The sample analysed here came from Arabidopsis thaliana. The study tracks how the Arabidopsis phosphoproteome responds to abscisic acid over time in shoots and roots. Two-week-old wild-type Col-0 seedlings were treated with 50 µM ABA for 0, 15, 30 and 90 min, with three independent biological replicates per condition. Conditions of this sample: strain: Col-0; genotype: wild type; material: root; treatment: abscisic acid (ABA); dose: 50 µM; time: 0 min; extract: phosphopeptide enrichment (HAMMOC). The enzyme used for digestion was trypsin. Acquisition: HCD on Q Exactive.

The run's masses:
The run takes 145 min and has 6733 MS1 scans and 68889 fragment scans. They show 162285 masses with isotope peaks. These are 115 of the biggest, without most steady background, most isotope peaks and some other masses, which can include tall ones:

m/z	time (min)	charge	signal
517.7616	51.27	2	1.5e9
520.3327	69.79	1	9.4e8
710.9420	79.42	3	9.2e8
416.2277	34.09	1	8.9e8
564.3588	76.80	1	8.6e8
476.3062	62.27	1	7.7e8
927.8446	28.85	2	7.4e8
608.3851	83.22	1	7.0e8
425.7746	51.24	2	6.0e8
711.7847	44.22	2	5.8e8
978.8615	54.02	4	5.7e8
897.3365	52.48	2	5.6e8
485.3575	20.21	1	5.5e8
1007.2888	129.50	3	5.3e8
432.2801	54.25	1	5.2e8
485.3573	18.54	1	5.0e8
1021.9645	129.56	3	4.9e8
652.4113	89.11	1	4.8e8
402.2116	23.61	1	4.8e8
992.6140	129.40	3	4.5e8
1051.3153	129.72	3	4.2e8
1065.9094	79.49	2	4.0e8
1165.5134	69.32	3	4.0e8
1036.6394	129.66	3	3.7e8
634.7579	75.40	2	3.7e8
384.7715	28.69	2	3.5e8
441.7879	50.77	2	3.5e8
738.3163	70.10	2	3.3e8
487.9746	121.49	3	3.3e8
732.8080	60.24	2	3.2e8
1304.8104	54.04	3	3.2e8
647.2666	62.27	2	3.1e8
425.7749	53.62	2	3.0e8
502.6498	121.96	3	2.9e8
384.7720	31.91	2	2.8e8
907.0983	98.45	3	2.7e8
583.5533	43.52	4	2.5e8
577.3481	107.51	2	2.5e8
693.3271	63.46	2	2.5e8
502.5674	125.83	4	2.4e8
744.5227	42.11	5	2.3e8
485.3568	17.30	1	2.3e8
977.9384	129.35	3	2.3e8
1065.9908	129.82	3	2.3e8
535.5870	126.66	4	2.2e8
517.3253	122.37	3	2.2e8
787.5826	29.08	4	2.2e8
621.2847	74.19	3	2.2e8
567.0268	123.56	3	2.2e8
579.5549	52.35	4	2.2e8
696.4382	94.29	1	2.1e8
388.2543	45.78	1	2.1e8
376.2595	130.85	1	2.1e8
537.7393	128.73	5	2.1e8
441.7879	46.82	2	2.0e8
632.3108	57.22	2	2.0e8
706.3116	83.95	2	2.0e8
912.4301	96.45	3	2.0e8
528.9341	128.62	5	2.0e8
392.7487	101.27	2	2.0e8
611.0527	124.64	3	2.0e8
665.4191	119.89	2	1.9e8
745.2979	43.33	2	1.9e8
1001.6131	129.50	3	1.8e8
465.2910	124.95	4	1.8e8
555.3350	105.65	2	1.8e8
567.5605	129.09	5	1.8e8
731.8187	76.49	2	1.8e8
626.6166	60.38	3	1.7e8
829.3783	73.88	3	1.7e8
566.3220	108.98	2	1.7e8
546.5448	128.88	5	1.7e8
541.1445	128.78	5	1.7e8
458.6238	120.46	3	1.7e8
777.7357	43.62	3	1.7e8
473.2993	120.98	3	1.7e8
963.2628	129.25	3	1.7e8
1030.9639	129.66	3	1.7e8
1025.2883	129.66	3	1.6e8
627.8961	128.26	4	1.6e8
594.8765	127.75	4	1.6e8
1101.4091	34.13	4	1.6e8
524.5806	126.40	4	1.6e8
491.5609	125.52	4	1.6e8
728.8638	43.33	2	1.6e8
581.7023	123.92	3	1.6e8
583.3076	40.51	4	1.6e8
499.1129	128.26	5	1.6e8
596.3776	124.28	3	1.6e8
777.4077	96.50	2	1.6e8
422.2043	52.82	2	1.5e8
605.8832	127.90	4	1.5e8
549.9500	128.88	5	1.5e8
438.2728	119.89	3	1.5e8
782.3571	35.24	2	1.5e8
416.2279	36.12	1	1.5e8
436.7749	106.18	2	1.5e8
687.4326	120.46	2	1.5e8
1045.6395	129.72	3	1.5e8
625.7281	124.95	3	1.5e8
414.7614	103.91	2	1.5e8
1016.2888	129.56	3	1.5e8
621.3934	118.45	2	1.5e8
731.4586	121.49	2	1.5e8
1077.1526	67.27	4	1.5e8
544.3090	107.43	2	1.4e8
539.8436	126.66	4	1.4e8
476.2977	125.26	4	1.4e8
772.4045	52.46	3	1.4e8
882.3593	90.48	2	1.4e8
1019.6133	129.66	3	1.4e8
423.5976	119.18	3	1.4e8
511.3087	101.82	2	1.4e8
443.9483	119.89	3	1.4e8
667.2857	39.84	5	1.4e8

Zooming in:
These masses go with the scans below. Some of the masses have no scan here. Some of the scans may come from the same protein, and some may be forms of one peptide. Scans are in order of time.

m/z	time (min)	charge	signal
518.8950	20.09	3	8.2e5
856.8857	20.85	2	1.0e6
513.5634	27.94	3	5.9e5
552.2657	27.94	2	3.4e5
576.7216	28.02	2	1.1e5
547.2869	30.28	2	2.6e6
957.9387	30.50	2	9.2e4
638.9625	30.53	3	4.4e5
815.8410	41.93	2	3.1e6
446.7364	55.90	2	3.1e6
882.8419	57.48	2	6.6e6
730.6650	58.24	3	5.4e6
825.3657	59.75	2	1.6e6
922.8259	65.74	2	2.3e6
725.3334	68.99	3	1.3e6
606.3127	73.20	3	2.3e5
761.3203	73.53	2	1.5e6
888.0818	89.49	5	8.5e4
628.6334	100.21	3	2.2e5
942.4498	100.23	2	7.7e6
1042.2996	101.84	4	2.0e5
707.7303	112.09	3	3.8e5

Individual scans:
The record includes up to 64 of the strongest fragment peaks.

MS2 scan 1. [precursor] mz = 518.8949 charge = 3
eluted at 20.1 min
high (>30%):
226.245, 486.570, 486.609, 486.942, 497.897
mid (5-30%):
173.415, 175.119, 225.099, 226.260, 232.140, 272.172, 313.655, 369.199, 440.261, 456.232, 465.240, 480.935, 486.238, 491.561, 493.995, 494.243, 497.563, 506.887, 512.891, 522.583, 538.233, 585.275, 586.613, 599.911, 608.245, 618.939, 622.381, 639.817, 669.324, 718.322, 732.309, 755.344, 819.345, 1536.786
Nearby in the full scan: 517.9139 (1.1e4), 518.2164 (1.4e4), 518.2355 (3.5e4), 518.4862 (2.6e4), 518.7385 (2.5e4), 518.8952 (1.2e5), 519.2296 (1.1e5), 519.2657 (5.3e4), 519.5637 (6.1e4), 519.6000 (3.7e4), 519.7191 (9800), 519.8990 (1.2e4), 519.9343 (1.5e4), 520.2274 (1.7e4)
What each peak is: 497.897 = prec-CH4SO^3 isotope, 497.563 = prec-CH4SO^3, 440.261 = b4-H3PO4, 456.232 = y4, 512.891 = prec-H2O^3, 486.238 = prec-H3PO4^3, 175.119 = y1, 585.275 = y5, 369.199 = y3, 755.344 = y7-CH4SO, 538.233 = b4, 819.345 = y7, 732.309 = y6, 718.322 = b6-H2O, 232.140 = y2
Match: S[+79.9663]RTLPTSM[+15.9949]ESHGR
Confidence: likely
Close rivals: SRT[+79.9663]LPTSM[+15.9949]ESHGR - long shot
Source protein: Two-component response regulator-like APRR1 (APRR1, Q9LKL2)

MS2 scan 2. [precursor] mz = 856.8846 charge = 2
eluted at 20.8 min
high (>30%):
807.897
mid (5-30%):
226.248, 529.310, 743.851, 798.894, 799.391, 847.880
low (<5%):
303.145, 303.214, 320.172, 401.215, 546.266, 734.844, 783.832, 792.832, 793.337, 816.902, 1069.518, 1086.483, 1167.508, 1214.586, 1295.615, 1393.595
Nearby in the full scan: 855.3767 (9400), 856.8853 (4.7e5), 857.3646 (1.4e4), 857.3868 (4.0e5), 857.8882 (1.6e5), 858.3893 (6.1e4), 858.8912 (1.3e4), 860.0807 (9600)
What each peak is: 807.897 = prec-H3PO4^2, 847.880 = prec-H2O^2, 529.310 = y4, 783.832 = b13^2, 1086.483 = b10-H3PO4, 303.145 = b2-NH3, 546.266 = b4, 320.172 = b2, 1295.615 = y12-H3PO4, 1393.595 = y12, 734.844 = b13-H3PO4^2, 1167.508 = y10, 303.214 = y2, 1069.518 = y10-H3PO4
Match: YRPEPSETGS[+79.9663]PERK
Confidence: likely
Close rivals: YRPEPS[+79.9663]ETGSPERK - long shot; YRPEPSET[+79.9663]GSPERK - long shot
Source protein: Protein PHOSPHATE STARVATION RESPONSE 1 (PHR1, Q94CL7)

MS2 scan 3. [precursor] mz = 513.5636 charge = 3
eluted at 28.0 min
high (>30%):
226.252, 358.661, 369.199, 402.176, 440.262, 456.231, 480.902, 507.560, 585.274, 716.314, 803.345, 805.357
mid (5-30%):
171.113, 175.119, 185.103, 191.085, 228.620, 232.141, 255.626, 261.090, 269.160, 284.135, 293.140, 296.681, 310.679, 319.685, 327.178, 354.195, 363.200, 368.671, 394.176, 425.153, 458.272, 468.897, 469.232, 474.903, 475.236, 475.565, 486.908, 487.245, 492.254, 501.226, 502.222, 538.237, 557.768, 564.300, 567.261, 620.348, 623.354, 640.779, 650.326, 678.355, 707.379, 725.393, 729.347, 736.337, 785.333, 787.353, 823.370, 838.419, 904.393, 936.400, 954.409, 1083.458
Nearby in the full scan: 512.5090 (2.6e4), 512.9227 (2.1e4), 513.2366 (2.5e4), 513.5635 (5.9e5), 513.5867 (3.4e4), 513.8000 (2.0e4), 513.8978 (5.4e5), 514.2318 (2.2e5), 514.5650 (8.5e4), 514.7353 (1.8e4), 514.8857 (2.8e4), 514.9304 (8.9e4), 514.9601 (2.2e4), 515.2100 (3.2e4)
What each peak is: 456.231 = y4, 480.902 = prec-H3PO4^3, 585.274 = y5, 440.262 = b4-H3PO4, 507.560 = prec-H2O^3, 803.345 = y7, 716.314 = y6, 805.357 = b7-H2O, 369.199 = y3, 358.661 = y6^2, 402.176 = y7^2, 232.141 = y2, 228.620 = y4^2, 538.237 = b4, 823.370 = b7, 284.135 = y5-H2O^2, 501.226 = y9^2, 567.261 = y5-H2O, 904.393 = y8, 185.103 = y3^2, 175.119 = y1, 736.337 = b6, 425.153 = b3, 327.178 = b3-H3PO4, 319.685 = b6-H3PO4^2, 936.400 = b8-H2O, 785.333 = y7-H2O, 293.140 = y5^2, 269.160 = b5-H3PO4^2, 725.393 = b7-H3PO4, 261.090 = ME internal, 557.768 = y10^2, 954.409 = b8, 1083.458 = b9, 368.671 = b6^2, 363.200 = b7-H3PO4^2
Match: S[+79.9663]RTLPTSMESHGR
Confidence: toss-up
Close rivals: SRT[+79.9663]LPTSMESHGR - toss-up
Source protein: Two-component response regulator-like APRR1 (APRR1, Q9LKL2)

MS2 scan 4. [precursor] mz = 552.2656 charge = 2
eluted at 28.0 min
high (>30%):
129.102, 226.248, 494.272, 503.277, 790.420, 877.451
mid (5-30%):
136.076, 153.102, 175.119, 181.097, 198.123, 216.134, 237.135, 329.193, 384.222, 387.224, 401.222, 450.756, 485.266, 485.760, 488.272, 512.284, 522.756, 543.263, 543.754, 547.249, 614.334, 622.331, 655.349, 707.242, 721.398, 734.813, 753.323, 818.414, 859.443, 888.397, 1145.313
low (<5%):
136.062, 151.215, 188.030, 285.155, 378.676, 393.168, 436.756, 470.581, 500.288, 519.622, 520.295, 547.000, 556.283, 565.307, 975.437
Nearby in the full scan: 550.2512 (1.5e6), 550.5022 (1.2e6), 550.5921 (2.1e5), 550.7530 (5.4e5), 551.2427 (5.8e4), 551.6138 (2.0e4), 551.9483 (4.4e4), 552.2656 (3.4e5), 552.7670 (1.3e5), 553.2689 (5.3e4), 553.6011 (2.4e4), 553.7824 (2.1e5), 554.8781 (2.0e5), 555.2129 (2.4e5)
What each peak is: 503.277 = prec-H3PO4^2, 790.420 = y7-H3PO4, 877.451 = y8-H3PO4, 622.331 = y5, 721.398 = y6, 198.123 = b2-H2O, 175.119 = y1, 543.754 = prec-NH3^2, 216.134 = b2, 136.076 = imm. Y, 384.222 = b4-H3PO4, 543.263 = prec-H2O^2, 888.397 = y7, 285.155 = b3-H3PO4, 975.437 = y8, 565.307 = y4
Match: KSS[+79.9663]VGNLYR
Confidence: near certain
Source protein: AP2/ERF and B3 domain-containing transcription factor RAV1 (RAV1, Q9ZWM9)

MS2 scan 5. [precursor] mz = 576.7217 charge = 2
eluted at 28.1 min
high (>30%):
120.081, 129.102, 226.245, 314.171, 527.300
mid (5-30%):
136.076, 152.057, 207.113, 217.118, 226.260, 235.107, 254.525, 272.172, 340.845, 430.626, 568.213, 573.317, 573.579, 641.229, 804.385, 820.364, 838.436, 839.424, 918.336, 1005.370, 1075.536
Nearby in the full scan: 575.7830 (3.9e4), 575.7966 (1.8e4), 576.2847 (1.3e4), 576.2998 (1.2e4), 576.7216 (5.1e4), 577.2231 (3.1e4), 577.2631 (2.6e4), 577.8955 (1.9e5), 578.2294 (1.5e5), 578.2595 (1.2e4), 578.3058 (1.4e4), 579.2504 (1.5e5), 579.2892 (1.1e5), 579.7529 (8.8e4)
What each peak is: 120.081 = imm. F, 918.336 = y8, 820.364 = y8-H3PO4, 235.107 = b2, 1005.370 = y9, 207.113 = a2, 641.229 = y5, 272.172 = y2, 136.076 = imm. Y, 568.213 = prec-NH3^2
Match: FSGGYSDS[+79.9663]PR
Confidence: likely
Close rivals: FSGGYS[+79.9663]DSPR - long shot
Source protein: Protein FIP2 (FIP2, O23550)

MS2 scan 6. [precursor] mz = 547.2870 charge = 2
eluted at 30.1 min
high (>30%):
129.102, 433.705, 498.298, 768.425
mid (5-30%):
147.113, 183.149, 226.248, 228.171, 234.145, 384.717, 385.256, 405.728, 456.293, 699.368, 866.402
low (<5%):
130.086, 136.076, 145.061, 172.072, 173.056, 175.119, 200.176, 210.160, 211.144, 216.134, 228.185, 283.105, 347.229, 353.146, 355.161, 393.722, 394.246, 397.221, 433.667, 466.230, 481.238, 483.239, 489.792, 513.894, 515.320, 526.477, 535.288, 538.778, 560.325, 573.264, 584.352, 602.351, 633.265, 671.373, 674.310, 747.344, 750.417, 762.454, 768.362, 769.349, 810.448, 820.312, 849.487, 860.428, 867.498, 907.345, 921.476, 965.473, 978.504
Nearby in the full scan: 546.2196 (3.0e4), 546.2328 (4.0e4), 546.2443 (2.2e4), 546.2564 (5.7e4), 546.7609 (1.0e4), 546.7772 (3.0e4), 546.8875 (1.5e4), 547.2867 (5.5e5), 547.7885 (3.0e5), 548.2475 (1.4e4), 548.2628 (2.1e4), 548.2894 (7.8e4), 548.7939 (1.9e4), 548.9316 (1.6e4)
What each peak is: 129.102 = y1-H2O, 768.425 = y8-H3PO4, 498.298 = prec-H3PO4^2, 433.705 = y8^2, 228.171 = b2, 866.402 = y8, 234.145 = y2, 384.717 = y8-H3PO4^2, 147.113 = y1, 867.498 = y9-H3PO4, 602.351 = y6, 538.778 = prec-NH3^2, 515.320 = y5, 210.160 = b2-H2O, 211.144 = b2-NH3, 762.454 = b8-H3PO4, 671.373 = y7-H3PO4, 965.473 = y9, 200.176 = a2, 483.239 = y9^2, 130.086 = y1-NH3, 860.428 = b8, 849.487 = b9-H3PO4, 769.349 = y7, 747.344 = b7, 216.134 = y2-H2O, 347.229 = y3, 394.246 = b4-H3PO4, 633.265 = PS[+79.9663]SPAL internal
Match: KVPS[+79.9663]SPALSK
Confidence: very likely
Source protein: Probable protein phosphatase 2C 40 (At3g16560, Q9LUS8)

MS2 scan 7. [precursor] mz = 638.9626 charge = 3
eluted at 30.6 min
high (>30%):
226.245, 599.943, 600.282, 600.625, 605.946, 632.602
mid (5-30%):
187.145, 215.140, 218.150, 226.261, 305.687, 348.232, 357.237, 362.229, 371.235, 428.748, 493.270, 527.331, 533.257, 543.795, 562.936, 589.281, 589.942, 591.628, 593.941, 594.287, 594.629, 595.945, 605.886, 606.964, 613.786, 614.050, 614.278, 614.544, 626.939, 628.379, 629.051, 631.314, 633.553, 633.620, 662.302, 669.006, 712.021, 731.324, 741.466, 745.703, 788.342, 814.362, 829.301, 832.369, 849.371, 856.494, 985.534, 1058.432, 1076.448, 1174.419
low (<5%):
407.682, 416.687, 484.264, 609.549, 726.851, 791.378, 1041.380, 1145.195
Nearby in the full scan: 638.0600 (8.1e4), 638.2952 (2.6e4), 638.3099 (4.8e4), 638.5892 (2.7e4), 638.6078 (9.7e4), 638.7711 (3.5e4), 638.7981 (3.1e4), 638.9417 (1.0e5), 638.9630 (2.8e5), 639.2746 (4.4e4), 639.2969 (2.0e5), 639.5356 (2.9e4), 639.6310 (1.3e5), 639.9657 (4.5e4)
What each peak is: 428.748 = b7^2, 832.369 = y8-H3PO4, 218.150 = y2, 533.257 = y5, 731.324 = y7-H3PO4, 856.494 = b7, 1174.419 = y10, 527.331 = b4, 493.270 = b8^2, 371.235 = b6^2, 985.534 = b8, 662.302 = y6, 829.301 = y7, 628.379 = b5, 305.687 = b5-H2O^2, 362.229 = b6-H2O^2, 741.466 = b6, 543.795 = b9^2, 1076.448 = y10-H3PO4, 849.371 = b14^2, 416.687 = y8-H3PO4^2, 1041.380 = y9-H2O, 484.264 = b8-H2O^2
Match: RKLETLDETS[+79.9663]EGEEAK
Confidence: near certain
Source protein: U1-type domain-containing protein (Q8LFS1)

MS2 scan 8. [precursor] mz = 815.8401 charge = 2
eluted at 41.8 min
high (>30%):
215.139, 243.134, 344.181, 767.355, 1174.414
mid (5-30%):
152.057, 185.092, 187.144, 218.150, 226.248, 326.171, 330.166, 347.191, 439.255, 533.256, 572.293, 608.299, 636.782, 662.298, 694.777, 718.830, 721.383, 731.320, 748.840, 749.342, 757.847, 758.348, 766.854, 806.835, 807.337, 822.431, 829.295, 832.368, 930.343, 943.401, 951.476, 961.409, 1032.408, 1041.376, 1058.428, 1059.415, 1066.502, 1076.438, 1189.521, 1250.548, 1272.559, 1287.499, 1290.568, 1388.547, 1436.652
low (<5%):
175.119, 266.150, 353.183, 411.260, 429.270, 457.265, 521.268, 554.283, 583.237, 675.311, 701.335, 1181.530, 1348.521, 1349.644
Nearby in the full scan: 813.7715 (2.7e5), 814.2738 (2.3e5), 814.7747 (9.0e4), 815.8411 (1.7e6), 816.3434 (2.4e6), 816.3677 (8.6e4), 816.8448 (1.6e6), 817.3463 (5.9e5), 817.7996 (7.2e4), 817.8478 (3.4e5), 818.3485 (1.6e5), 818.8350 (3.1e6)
Against scan 7, this peptide measures about 284.20 Da lighter. Shared peaks include scan 7's y2, y5, y6, y7 and y10. Moved by the same mass: scan 7's b4 to 243.134 (b2 here), b5 to 344.181 (b3 here), b6 to 457.265 (b4 here), b7 to 572.293 (b5 here), b8 to 701.335 (b6 here).
What each peak is: 243.134 = b2, 215.139 = a2, 1174.414 = y10, 344.181 = b3, 807.337 = prec-H2O^2 isotope, 1076.438 = y10-H3PO4, 1388.547 = y12, 806.835 = prec-H2O^2, 694.777 = y12^2, 326.171 = b3-H2O, 832.368 = y8-H3PO4, 1287.499 = y11, 533.256 = y5, 218.150 = y2, 1041.376 = y9-H2O, 829.295 = y7, 731.320 = y7-H3PO4, 930.343 = y8, 766.854 = prec-H3PO4^2, 1290.568 = y12-H3PO4, 330.166 = y3-NH3, 439.255 = b4-H2O, 572.293 = b5, 347.191 = y3, 662.298 = y6, 1189.521 = y11-H3PO4, 961.409 = y9-H3PO4, 429.270 = a4, 554.283 = b5-H2O, 457.265 = b4, 701.335 = b6
Match: LETLDETS[+79.9663]EGEEAK
Confidence: very likely
Source protein: U1-type domain-containing protein (Q8LFS1)

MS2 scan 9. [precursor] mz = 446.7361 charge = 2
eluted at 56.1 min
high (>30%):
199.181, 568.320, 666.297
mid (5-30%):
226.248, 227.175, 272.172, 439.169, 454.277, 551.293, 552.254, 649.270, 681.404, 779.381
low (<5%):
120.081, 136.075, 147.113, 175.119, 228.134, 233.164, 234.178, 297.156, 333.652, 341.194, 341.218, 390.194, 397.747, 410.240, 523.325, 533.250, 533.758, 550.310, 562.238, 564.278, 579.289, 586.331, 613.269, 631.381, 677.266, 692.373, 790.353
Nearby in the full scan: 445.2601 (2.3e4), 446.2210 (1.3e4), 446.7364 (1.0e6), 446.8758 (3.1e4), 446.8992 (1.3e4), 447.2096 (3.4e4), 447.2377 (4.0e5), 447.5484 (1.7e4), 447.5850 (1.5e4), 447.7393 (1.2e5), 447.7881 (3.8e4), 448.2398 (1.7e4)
What each peak is: 199.181 = a2, 568.320 = y5-H3PO4, 666.297 = y5, 272.172 = y2, 227.175 = b2, 454.277 = y4-H3PO4, 779.381 = y6, 681.404 = y6-H3PO4, 649.270 = y5-NH3, 439.169 = y3, 552.254 = y4, 341.218 = b3, 390.194 = y6^2, 228.134 = IN internal, 333.652 = y5^2, 397.747 = prec-H3PO4^2, 175.119 = y1, 341.194 = y3-H3PO4, 523.325 = b5-H3PO4
Match: LINLS[+79.9663]PR
Confidence: toss-up
Close rivals: LLNIS[+79.9663]PR - toss-up
Source protein: Protein phosphatase 2C 70 (KAPP, P46014)

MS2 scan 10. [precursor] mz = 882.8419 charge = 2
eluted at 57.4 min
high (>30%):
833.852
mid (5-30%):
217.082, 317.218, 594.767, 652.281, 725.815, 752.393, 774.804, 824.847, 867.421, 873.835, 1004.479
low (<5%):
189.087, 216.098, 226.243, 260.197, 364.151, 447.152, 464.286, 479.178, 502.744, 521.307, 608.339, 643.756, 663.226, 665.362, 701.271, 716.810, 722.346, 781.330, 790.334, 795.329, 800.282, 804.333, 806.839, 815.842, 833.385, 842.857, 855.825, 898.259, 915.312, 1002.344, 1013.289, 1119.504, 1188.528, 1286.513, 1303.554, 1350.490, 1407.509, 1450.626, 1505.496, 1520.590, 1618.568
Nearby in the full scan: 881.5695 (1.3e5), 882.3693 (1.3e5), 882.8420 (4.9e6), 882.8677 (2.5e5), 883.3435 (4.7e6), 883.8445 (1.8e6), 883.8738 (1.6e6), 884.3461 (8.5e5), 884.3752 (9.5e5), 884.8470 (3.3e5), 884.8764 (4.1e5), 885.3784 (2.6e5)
What each peak is: 833.852 = prec-H3PO4^2, 725.815 = y14-H3PO4^2, 652.281 = y13-H3PO4^2, 217.082 = b2, 774.804 = y14^2, 752.393 = y8, 873.835 = prec-H2O^2, 867.421 = y9, 317.218 = y3, 594.767 = y12-H3PO4^2, 1004.479 = y10, 1303.554 = y13-H3PO4, 189.087 = a2, 665.362 = y7, 1520.590 = b15-H3PO4, 1407.509 = b14-H3PO4, 521.307 = y5, 915.312 = b8-H3PO4, 260.197 = y2, 1450.626 = y14-H3PO4, 800.282 = b7-H3PO4, 643.756 = y12^2, 1119.504 = y11, 1013.289 = b8, 701.271 = y13^2, 1188.528 = y12-H3PO4, 1350.490 = b13-H3PO4, 1618.568 = b15, 464.286 = y4, 663.226 = b6-H3PO4, 608.339 = y6, 790.334 = y15-H3PO4^2, 502.744 = y10^2, 364.151 = b3, 1286.513 = y12, 479.178 = b4, 1505.496 = b14, 1002.344 = b9-H3PO4, 898.259 = b7
Match: SEFDS[+79.9663]DHDSGSGFGLK
Confidence: near certain
Source protein: Protein FIP2 (FIP2, O23550)

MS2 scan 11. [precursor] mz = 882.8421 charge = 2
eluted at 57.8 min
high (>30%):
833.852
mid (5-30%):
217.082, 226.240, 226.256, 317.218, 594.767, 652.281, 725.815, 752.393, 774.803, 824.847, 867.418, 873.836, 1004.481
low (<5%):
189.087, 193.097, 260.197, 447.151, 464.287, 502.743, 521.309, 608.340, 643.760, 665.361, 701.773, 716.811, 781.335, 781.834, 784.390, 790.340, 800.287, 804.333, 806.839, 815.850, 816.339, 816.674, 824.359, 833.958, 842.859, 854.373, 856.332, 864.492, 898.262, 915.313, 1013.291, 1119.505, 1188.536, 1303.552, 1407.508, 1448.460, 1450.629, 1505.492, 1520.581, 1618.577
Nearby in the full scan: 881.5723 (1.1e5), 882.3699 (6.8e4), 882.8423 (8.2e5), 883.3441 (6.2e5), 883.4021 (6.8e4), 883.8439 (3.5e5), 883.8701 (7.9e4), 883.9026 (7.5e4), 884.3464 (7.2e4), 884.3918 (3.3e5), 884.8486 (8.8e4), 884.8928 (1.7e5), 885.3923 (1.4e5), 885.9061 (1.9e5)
Same precursor as scan 10 and at about the same time. Recurring here: that scan's y7, y8, y9, y10, y10^2, y11, y12^2 and y14^2.
What each peak is: 833.852 = prec-H3PO4^2, 725.815 = y14-H3PO4^2, 652.281 = y13-H3PO4^2, 774.803 = y14^2, 217.082 = b2, 873.836 = prec-H2O^2, 594.767 = y12-H3PO4^2, 867.418 = y9, 752.393 = y8, 1004.481 = y10, 317.218 = y3, 189.087 = a2, 665.361 = y7, 1303.552 = y13-H3PO4, 521.309 = y5, 1407.508 = b14-H3PO4, 643.760 = y12^2, 1520.581 = b15-H3PO4, 1119.505 = y11, 915.313 = b8-H3PO4, 464.287 = y4, 1450.629 = y14-H3PO4, 1188.536 = y12-H3PO4, 898.262 = b7, 1013.291 = b8, 502.743 = y10^2, 790.340 = y15-H3PO4^2, 1618.577 = b15, 800.287 = b7-H3PO4, 260.197 = y2, 1505.492 = b14, 608.340 = y6, 1448.460 = b13
Match: SEFDS[+79.9663]DHDSGSGFGLK
Confidence: near certain
Source protein: Protein FIP2 (FIP2, O23550)

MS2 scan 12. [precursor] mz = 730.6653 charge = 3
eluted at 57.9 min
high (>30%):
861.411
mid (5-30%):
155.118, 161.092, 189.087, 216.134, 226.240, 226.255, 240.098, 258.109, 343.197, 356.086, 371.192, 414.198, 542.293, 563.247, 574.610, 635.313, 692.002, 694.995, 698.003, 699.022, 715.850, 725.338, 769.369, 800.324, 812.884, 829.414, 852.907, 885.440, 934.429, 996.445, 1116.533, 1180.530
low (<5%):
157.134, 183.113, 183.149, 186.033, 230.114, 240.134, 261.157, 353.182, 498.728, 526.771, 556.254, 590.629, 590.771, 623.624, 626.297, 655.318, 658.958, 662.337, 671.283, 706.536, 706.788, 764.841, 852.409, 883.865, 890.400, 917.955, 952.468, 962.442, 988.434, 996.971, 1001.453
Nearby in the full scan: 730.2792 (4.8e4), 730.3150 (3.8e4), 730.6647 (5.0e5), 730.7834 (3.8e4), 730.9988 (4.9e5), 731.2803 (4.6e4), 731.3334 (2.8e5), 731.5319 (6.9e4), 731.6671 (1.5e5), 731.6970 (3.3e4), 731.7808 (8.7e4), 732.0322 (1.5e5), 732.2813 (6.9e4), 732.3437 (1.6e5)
What each peak is: 861.411 = y15^2, 371.192 = b4-H3PO4, 258.109 = b3-H3PO4, 1180.530 = y10, 829.414 = y15-CH4SO^2, 698.003 = prec-H3PO4^3, 1116.533 = y10-CH4SO, 542.293 = PSTQK internal, 189.087 = b2, 414.198 = PSTQ internal, 812.884 = y14^2, 161.092 = a2, 769.369 = y13^2, 800.324 = y6, 852.907 = y15-H2O^2 isotope, 356.086 = b3, 996.445 = y8, 556.254 = y4, 498.728 = y8^2, 671.283 = y5, 1001.453 = y17^2, 952.468 = y17-H3PO4^2, 590.771 = y10^2, 852.409 = y15-H2O^2, 917.955 = y16^2, 230.114 = TQ internal
Match: TSS[+79.9663]IPSTQKPSPVEDSFM[+15.9949]R
Confidence: near certain
Source protein: Protein PHOSPHATE STARVATION RESPONSE 1 (PHR1, Q94CL7)

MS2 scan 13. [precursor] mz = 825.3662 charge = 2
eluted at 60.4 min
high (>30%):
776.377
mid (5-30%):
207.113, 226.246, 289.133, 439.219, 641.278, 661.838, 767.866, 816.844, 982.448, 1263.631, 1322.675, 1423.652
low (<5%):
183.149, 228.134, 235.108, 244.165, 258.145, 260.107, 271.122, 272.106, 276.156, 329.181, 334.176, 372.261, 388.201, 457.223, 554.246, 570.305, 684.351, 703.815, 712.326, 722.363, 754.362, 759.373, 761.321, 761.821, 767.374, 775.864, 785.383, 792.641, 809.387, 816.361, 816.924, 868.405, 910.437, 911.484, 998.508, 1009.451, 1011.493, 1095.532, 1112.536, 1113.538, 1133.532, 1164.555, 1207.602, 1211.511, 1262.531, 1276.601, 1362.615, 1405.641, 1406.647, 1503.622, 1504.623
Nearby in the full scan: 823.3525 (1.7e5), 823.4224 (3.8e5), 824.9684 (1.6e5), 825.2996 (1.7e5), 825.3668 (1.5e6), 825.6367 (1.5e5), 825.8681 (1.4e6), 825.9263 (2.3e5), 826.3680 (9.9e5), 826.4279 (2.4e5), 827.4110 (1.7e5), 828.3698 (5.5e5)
What each peak is: 776.377 = prec-H3PO4^2, 1423.652 = y12-H3PO4, 1263.631 = y11-H3PO4, 439.219 = y3, 641.278 = y5, 982.448 = y8, 289.133 = b2, 1113.538 = b10-H3PO4, 1164.555 = y10-H3PO4, 712.326 = y12-H3PO4^2, 1211.511 = b10, 276.156 = y2, 816.361 = prec-H2O^2, 1095.532 = y9, 388.201 = b3, 228.134 = LN internal, 868.405 = y7, 258.145 = y2-H2O, 1406.647 = b12-H3PO4 isotope, 754.362 = y6, 570.305 = b5-H3PO4, 554.246 = y4, 1262.531 = y10, 1405.641 = b12-H3PO4, 457.223 = b4-H3PO4, 1504.623 = b12 isotope, 1009.451 = b8, 272.106 = b2-NH3, 1503.622 = b12, 911.484 = b8-H3PO4, 1276.601 = b11-H3PO4, 271.122 = b2-H2O, 761.821 = y12^2 isotope, 260.107 = C[+57.0215]V internal, 684.351 = b6-H3PO4, 761.321 = y12^2, 998.508 = b9-H3PO4
Match: KC[+57.0215]VS[+79.9663]LNNLSDYEK
Confidence: near certain
Source protein: hypothetical protein (At1g19000, A0A178W7J9)

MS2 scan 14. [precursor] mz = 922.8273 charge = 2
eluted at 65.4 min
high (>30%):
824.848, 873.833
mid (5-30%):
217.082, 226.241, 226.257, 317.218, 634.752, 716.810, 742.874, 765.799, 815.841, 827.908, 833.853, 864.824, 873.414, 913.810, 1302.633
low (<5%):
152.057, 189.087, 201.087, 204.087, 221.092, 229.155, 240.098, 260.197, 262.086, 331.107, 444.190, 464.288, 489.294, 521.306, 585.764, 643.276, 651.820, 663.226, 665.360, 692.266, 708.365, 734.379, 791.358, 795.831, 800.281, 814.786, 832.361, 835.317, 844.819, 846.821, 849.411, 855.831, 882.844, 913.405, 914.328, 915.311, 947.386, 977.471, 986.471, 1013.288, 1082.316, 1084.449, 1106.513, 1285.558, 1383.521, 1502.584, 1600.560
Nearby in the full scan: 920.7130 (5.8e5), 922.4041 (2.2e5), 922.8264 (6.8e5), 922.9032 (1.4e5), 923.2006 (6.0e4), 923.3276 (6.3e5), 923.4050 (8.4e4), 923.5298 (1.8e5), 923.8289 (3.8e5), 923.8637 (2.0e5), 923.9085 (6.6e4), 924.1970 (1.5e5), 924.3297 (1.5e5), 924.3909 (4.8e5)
Compared with scan 11, the neutral mass is about 79.97 Da heavier. Recurring here: that scan's b2, b8, y2, y3, y4, y5 and y7. Moved by the same mass, divided by the ion's charge: that scan's y8 to 832.361, y9 to 947.386, y10 to 1084.449, y14^2 to 814.786.
What each peak is: 873.833 = prec-H3PO4^2, 765.799 = y14-H3PO4^2, 217.082 = b2, 317.218 = y3, 913.810 = prec-H2O^2, 634.752 = y12-H3PO4^2, 521.306 = y5, 814.786 = y14^2, 189.087 = a2, 665.360 = y7, 832.361 = y8, 692.266 = y13-H3PO4^2, 849.411 = y9-H3PO4, 260.197 = y2, 986.471 = y10-H3PO4, 734.379 = y8-H3PO4, 947.386 = y9, 1084.449 = y10, 464.288 = y4, 1082.316 = b9-H3PO4, 1013.288 = b8, 915.311 = b8-H3PO4, 1383.521 = y13-H3PO4, 1600.560 = b15-H3PO4, 800.281 = b7-H3PO4, 663.226 = b6-H3PO4
Match: SEFDS[+79.9663]DHDS[+79.9663]GSGFGLK
Confidence: very likely
Source protein: Protein FIP2 (FIP2, O23550)

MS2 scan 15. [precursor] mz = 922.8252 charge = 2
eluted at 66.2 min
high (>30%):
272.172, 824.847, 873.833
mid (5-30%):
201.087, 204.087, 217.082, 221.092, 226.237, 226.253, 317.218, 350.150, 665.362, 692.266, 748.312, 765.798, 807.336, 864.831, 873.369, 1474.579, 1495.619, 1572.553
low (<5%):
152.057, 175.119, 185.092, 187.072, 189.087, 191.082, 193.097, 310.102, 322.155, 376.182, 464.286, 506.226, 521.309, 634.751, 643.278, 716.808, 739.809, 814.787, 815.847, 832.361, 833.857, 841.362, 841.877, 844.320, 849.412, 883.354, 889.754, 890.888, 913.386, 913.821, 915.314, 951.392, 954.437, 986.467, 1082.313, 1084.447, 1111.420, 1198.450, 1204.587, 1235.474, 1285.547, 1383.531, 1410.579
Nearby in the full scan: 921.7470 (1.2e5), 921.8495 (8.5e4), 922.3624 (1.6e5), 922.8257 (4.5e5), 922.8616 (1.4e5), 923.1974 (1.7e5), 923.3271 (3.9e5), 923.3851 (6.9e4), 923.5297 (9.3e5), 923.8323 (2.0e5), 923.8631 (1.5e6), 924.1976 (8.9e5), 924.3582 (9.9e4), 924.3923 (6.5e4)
The same precursor as scan 14. Recurring here: that scan's b2, y3, y4, y5, y7, y8, y10 and y14^2.
What each peak is: 873.833 = prec-H3PO4^2, 765.798 = y14-H3PO4^2, 317.218 = y3, 665.362 = y7, 217.082 = b2, 692.266 = y13-H3PO4^2, 913.821 = prec-H2O^2, 634.751 = y12-H3PO4^2, 849.412 = y9-H3PO4, 814.787 = y14^2, 832.361 = y8, 189.087 = a2, 464.286 = y4, 1082.313 = b9-H3PO4, 521.309 = y5, 986.467 = y10-H3PO4, 1383.531 = y13-H3PO4, 1084.447 = y10, 915.314 = b8-H3PO4
Match: SEFDS[+79.9663]DHDS[+79.9663]GSGFGLK
Confidence: near certain
Source protein: Protein FIP2 (FIP2, O23550)

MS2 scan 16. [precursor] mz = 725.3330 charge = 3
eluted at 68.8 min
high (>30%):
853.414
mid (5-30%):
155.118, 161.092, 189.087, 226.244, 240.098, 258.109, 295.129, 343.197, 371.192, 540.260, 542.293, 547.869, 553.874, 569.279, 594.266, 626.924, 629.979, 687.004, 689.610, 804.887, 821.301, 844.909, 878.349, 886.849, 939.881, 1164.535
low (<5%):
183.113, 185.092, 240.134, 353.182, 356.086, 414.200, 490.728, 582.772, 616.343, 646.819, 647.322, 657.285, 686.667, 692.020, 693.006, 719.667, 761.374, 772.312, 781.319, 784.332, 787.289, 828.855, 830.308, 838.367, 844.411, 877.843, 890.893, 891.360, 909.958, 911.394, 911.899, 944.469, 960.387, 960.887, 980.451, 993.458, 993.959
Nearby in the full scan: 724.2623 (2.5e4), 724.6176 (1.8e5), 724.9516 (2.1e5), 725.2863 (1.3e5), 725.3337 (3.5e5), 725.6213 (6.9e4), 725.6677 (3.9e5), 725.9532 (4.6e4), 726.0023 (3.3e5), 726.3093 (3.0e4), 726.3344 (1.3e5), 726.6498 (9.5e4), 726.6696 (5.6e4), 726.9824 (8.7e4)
Against scan 12, this peptide measures about 16.00 Da lighter. Recurring here: scan 12's b2 and b3. Moved by the same mass, divided by the ion's charge: scan 12's y4 to 540.260, y6 to 784.332, y8 to 980.451, y8^2 to 490.728, y10 to 1164.535.
What each peak is: 853.414 = y15^2, 1164.535 = y10, 371.192 = b4-H3PO4, 258.109 = b3-H3PO4, 542.293 = PSTQK internal, 189.087 = b2, 161.092 = a2, 540.260 = y4, 804.887 = y14^2, 844.909 = y15-NH3^2, 414.200 = PSTQ internal, 993.959 = y17^2 isotope, 582.772 = y10^2, 980.451 = y8, 944.469 = y17-H3PO4^2, 761.374 = y13^2, 356.086 = b3, 490.728 = y8^2, 844.411 = y15-H2O^2, 647.322 = y11^2 isotope, 646.819 = y11^2, 993.458 = y17^2, 909.958 = y16^2, 784.332 = y6, 185.092 = PS internal
Match: TSS[+79.9663]IPSTQKPSPVEDSFMR
Confidence: near certain
Source protein: Protein PHOSPHATE STARVATION RESPONSE 1 (PHR1, Q94CL7)

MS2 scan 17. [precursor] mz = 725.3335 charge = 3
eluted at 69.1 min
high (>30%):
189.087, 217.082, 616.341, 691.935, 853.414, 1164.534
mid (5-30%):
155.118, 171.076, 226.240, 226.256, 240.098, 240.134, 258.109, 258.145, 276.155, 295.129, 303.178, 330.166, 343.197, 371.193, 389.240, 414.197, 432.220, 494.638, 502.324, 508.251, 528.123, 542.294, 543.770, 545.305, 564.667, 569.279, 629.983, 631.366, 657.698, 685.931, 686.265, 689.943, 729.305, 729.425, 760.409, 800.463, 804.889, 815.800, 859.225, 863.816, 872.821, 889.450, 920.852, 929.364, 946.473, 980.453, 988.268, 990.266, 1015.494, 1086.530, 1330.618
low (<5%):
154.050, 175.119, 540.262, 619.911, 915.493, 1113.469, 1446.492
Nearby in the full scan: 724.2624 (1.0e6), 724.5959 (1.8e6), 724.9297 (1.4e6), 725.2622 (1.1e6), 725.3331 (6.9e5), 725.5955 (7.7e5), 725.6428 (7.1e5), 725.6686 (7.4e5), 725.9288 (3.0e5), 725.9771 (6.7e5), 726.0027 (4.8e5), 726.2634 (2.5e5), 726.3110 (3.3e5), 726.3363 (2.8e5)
Same precursor as scan 16 and at about the same time. Shared peaks include scan 16's b2, y4, y8, y10, y14^2 and y15^2.
What each peak is: 853.414 = y15^2, 189.087 = b2, 1164.534 = y10, 258.109 = b3-H3PO4, 371.193 = b4-H3PO4, 542.294 = PSTQK internal, 171.076 = b2-H2O, 804.889 = y14^2, 414.197 = PSTQ internal, 980.453 = y8, 175.119 = y1, 540.262 = y4
Match: TSS[+79.9663]IPSTQKPSPVEDSFMR
Confidence: toss-up
Close rivals: TS[+79.9663]SIPSTQKPSPVEDSFMR - long shot; T[+79.9663]SSIPSTQKPSPVEDSFMR - long shot
Source protein: Protein PHOSPHATE STARVATION RESPONSE 1 (PHR1, Q94CL7)

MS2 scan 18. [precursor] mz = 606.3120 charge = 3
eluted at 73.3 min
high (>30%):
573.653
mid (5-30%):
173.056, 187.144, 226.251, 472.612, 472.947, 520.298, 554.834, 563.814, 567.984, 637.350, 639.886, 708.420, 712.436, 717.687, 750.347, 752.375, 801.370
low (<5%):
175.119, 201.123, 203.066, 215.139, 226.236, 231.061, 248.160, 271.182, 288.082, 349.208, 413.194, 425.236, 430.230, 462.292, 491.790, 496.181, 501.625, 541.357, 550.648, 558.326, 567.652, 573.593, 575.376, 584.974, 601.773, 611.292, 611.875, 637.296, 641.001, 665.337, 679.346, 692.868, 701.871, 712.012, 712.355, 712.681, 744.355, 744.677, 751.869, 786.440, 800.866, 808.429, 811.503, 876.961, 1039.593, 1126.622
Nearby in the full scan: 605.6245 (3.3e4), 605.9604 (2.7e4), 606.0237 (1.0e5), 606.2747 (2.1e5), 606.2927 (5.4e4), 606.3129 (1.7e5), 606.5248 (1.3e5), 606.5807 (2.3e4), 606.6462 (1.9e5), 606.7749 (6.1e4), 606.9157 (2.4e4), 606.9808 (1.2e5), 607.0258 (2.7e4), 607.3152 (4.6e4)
What each peak is: 573.653 = prec-H3PO4^3, 639.886 = y12^2, 554.834 = y10^2, 472.947 = y13^3 isotope, 472.612 = y13^3, 708.420 = y13^2, 501.625 = y14^3, 175.119 = y1, 541.357 = y4, 550.648 = y15^3, 271.182 = y4^2, 611.292 = b6-H3PO4
Match: S[+79.9663]FSHGLPVTGNVPLRR
Confidence: likely
Close rivals: SFS[+79.9663]HGLPVTGNVPLRR - long shot
Source protein: Gb|AAF21150.1 (Q9LU79)

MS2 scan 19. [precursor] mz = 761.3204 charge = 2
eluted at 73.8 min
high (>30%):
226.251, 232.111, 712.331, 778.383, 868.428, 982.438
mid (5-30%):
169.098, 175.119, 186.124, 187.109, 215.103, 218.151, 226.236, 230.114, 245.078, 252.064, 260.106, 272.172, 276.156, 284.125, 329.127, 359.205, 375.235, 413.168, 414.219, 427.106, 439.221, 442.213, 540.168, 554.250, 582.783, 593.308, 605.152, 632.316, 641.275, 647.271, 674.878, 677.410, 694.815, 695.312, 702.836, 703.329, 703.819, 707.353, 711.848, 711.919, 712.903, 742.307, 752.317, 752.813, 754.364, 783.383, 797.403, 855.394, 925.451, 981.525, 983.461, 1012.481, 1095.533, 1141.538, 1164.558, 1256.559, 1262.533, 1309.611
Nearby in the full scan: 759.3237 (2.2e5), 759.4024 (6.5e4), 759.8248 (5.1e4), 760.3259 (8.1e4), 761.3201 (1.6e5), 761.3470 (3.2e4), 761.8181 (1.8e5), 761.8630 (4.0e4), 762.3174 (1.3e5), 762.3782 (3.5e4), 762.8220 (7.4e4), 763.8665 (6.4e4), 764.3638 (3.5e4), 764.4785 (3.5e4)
Against scan 13, the neutral mass is about 128.09 Da lighter. Shared peaks include that scan's y2, y3, y4, y5, y6, y8, y9 and y10. Moved by the same mass: that scan's b3 to 260.106 (b2 here).
What each peak is: 712.331 = prec-H3PO4^2, 232.111 = a2, 982.438 = y8, 260.106 = b2, 1164.558 = y10-H3PO4, 641.275 = y5, 1262.533 = y10, 329.127 = b3-H3PO4, 439.221 = y3, 442.213 = b4-H3PO4, 1095.533 = y9, 427.106 = b3, 554.250 = y4, 754.364 = y6, 632.316 = y11-H3PO4^2, 752.813 = prec-NH3^2, 582.783 = y10-H3PO4^2, 783.383 = b7-H3PO4, 276.156 = y2, 752.317 = prec-H2O^2
Match: C[+57.0215]VS[+79.9663]LNNLSDYEK
Confidence: near certain
Source protein: hypothetical protein (At1g19000, A0A178W7J9)

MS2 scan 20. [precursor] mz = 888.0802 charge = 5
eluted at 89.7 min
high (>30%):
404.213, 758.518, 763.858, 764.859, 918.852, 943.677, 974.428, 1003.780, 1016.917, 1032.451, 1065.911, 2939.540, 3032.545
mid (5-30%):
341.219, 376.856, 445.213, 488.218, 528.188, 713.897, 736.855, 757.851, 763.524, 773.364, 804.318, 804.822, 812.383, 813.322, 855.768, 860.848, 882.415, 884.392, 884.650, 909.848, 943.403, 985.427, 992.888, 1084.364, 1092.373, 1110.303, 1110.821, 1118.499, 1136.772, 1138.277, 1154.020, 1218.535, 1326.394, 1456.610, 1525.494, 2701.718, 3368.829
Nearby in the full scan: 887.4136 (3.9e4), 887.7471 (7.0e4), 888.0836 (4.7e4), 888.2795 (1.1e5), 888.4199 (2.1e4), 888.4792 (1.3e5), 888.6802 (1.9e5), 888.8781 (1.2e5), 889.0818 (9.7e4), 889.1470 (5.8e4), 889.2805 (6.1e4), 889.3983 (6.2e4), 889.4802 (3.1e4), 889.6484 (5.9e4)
What each peak is: -
Match: not identified

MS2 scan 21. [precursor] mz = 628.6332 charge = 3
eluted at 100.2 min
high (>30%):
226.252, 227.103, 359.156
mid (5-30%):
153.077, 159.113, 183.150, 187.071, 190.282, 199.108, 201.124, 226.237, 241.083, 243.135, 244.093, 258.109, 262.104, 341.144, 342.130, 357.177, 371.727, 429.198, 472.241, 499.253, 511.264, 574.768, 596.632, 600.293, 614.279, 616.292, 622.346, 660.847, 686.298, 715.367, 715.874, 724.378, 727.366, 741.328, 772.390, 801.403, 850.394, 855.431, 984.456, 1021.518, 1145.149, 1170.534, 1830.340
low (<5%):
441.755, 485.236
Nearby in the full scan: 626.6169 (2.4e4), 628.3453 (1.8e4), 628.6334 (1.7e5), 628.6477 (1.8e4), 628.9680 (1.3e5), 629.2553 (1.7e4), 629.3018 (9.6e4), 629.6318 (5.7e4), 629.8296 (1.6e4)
What each peak is: 359.156 = y3, 614.279 = b5, 201.124 = a2, 727.366 = b6, 1170.534 = b10, 244.093 = y2-H2O, 341.144 = y3-H2O, 472.241 = y4, 984.456 = b8, 429.198 = EGEI internal, 342.130 = y3-NH3, 262.104 = y2, 357.177 = b3, 499.253 = LQQE internal, 485.236 = b4
Match: DLQQEIQEGEIEIPEN
Confidence: near certain
Source protein: Large ribosomal subunit protein uL11y (RPL12B, Q9LFH5)

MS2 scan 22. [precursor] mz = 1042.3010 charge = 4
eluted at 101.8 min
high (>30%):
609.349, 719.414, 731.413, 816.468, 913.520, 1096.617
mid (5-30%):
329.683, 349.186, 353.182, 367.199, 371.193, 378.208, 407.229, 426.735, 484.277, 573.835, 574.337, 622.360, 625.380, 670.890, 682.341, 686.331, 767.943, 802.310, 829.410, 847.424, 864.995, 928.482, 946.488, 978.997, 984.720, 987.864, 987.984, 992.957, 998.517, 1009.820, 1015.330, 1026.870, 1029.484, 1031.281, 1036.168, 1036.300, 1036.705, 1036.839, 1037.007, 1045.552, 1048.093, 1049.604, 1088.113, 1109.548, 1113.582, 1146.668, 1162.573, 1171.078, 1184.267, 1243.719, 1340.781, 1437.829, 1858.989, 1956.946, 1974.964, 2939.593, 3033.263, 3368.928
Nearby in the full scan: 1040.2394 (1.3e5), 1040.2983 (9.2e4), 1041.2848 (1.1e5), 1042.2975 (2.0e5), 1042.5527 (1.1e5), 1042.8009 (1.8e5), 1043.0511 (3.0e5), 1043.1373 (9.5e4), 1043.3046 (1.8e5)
What each peak is: 913.520 = y17^2, 731.413 = y21^3, 816.468 = y15^2, 1096.617 = y21^2, 719.414 = y13^2, 609.349 = y17^3, 864.995 = y16^2, 767.943 = y14^2, 367.199 = PPAT internal, 1974.964 = b17, 622.360 = y11^2, 670.890 = y12^2, 1340.781 = y12, 1243.719 = y11, 1437.829 = y13, 371.193 = b3, 1146.668 = y10, 987.984 = b17^2, 1045.552 = b9, 353.182 = b3-H2O, 946.488 = b8, 1048.093 = y20^2, 1049.604 = y9, 625.380 = y5, 574.337 = y10^2 isotope, 829.410 = b7-H2O, 573.835 = y10^2, 1171.078 = b21^2, 1956.946 = b17-H2O, 928.482 = b8-H2O, 998.517 = y28^3, 1162.573 = b21-NH3^2, 682.341 = b6-H2O, 1088.113 = y21-NH3^2, 484.277 = b4, 847.424 = b7
Match: EIQIDTFVVKPSS[+79.9663]PPQQPPATPPPPPPPPPVEVPQKPR
Confidence: likely
Close rivals: EIQIDTFVVKPS[+79.9663]SPPQQPPATPPPPPPPPPVEVPQKPR - long shot
Source protein: Gb|AAF21150.1 (Q9LU79)

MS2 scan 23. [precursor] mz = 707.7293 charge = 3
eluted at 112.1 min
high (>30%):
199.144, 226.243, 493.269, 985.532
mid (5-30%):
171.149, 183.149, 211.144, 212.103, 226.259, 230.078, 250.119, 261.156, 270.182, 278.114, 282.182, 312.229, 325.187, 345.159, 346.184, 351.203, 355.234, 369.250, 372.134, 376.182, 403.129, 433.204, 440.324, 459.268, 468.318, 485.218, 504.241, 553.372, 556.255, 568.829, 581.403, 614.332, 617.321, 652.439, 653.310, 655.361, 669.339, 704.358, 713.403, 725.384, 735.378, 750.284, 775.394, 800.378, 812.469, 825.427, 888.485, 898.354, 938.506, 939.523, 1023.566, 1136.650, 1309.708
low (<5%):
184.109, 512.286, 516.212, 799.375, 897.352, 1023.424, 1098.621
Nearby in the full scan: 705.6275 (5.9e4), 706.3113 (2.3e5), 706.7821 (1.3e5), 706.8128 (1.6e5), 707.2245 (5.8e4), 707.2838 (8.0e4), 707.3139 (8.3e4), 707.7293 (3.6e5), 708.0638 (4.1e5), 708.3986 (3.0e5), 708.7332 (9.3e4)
What each peak is: 985.532 = y10, 493.269 = y10^2, 199.144 = b2, 171.149 = a2, 775.394 = y8, 261.156 = y2, 504.241 = y5, 704.358 = y7, 1136.650 = b11, 468.318 = b5, 812.469 = b8, 1023.566 = b10, 369.250 = b4, 212.103 = PN internal, 1309.708 = y13, 433.204 = y4, 183.149 = LP-CO internal, 652.439 = b7, 581.403 = b6, 655.361 = y13^2, 211.144 = LP internal, 888.485 = y9, 230.078 = N[+0.9840]N internal, 617.321 = y6, 325.187 = PNL internal, 376.182 = y3, 282.182 = PLA internal, 485.218 = C[+57.0215]PNL internal, 440.324 = a5, 270.182 = VLG internal, 312.229 = b3, 735.378 = y14^2, 372.134 = C[+57.0215]PN internal, 345.159 = LAC[+57.0215] internal, 1098.621 = y11, 184.109 = PN-CO internal
Match: VVLGVLAC[+57.0215]PNLPLASIAGN[+0.9840]NK
Confidence: very likely
Source protein: 3'(2'),5'-bisphosphate nucleotidase 1 (SAL1, Q42546)

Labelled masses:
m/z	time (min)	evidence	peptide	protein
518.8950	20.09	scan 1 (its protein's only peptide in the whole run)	S[+79.9663]RTLPTSM[+15.9949]ESHGR (site uncertain)	APRR1 (rests on one peptide)
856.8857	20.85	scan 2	YRPEPSETGS[+79.9663]PERK (site uncertain)	PHR1
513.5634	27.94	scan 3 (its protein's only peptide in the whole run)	S[+79.9663]RTLPTSMESHGR (site uncertain)	APRR1 (rests on one peptide)
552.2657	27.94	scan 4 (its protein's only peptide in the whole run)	KSS[+79.9663]VGNLYR	RAV1 (rests on one peptide)
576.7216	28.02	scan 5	FSGGYSDS[+79.9663]PR (site uncertain)	FIP2
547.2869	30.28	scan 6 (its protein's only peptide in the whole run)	KVPS[+79.9663]SPALSK	At3g16560 (rests on one peptide)
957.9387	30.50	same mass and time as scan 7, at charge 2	RKLETLDETS[+79.9663]EGEEAK	U1-type domain-containing protein (Q8LFS1)
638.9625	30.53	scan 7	RKLETLDETS[+79.9663]EGEEAK	U1-type domain-containing protein (Q8LFS1)
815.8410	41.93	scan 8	LETLDETS[+79.9663]EGEEAK	U1-type domain-containing protein (Q8LFS1)
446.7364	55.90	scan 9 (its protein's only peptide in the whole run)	LINLS[+79.9663]PR (I or L uncertain)	KAPP (rests on one peptide)
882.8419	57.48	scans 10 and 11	SEFDS[+79.9663]DHDSGSGFGLK	FIP2
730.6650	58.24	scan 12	TSS[+79.9663]IPSTQKPSPVEDSFM[+15.9949]R	PHR1
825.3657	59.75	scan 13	KC[+57.0215]VS[+79.9663]LNNLSDYEK	hypothetical protein (A0A178W7J9)
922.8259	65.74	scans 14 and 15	SEFDS[+79.9663]DHDS[+79.9663]GSGFGLK	FIP2
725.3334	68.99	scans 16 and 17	TSS[+79.9663]IPSTQKPSPVEDSFMR	PHR1
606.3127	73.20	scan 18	S[+79.9663]FSHGLPVTGNVPLRR (site uncertain)	Gb|AAF21150.1 (Q9LU79)
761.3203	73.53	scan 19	C[+57.0215]VS[+79.9663]LNNLSDYEK	hypothetical protein (A0A178W7J9)
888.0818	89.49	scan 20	unknown	-
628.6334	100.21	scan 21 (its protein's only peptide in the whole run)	DLQQEIQEGEIEIPEN	RPL12B (rests on one peptide)
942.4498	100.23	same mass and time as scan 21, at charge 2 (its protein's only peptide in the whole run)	DLQQEIQEGEIEIPEN	RPL12B (rests on one peptide)
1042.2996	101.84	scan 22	EIQIDTFVVKPSS[+79.9663]PPQQPPATPPPPPPPPPVEVPQKPR (site uncertain)	Gb|AAF21150.1 (Q9LU79)
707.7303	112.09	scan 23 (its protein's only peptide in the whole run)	VVLGVLAC[+57.0215]PNLPLASIAGN[+0.9840]NK	SAL1 (rests on one peptide)

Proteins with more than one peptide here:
- Scans 2, 12, 16 and 17: 2 peptides of Protein PHOSPHATE STARVATION RESPONSE 1 (PHR1, Q94CL7). These scans cover residues 17-35 and 282-295 of its 409 residues.
- Scans 5, 10, 11, 14 and 15: 2 peptides of Protein FIP2 (FIP2, O23550). These scans cover residues 40-49 and 73-88 of its 310 residues.
- Scans 7 and 8: 2 peptides of U1-type domain-containing protein (Q8LFS1). These scans cover residues 176-191 of its 275 residues.
- Scans 13 and 19: 2 peptides of hypothetical protein (At1g19000, A0A178W7J9). These scans cover residues 36-48 of its 285 residues.
- Scans 18 and 22: 2 peptides of Gb|AAF21150.1 (Q9LU79). These scans cover residues 156-171 and 231-268 of its 607 residues.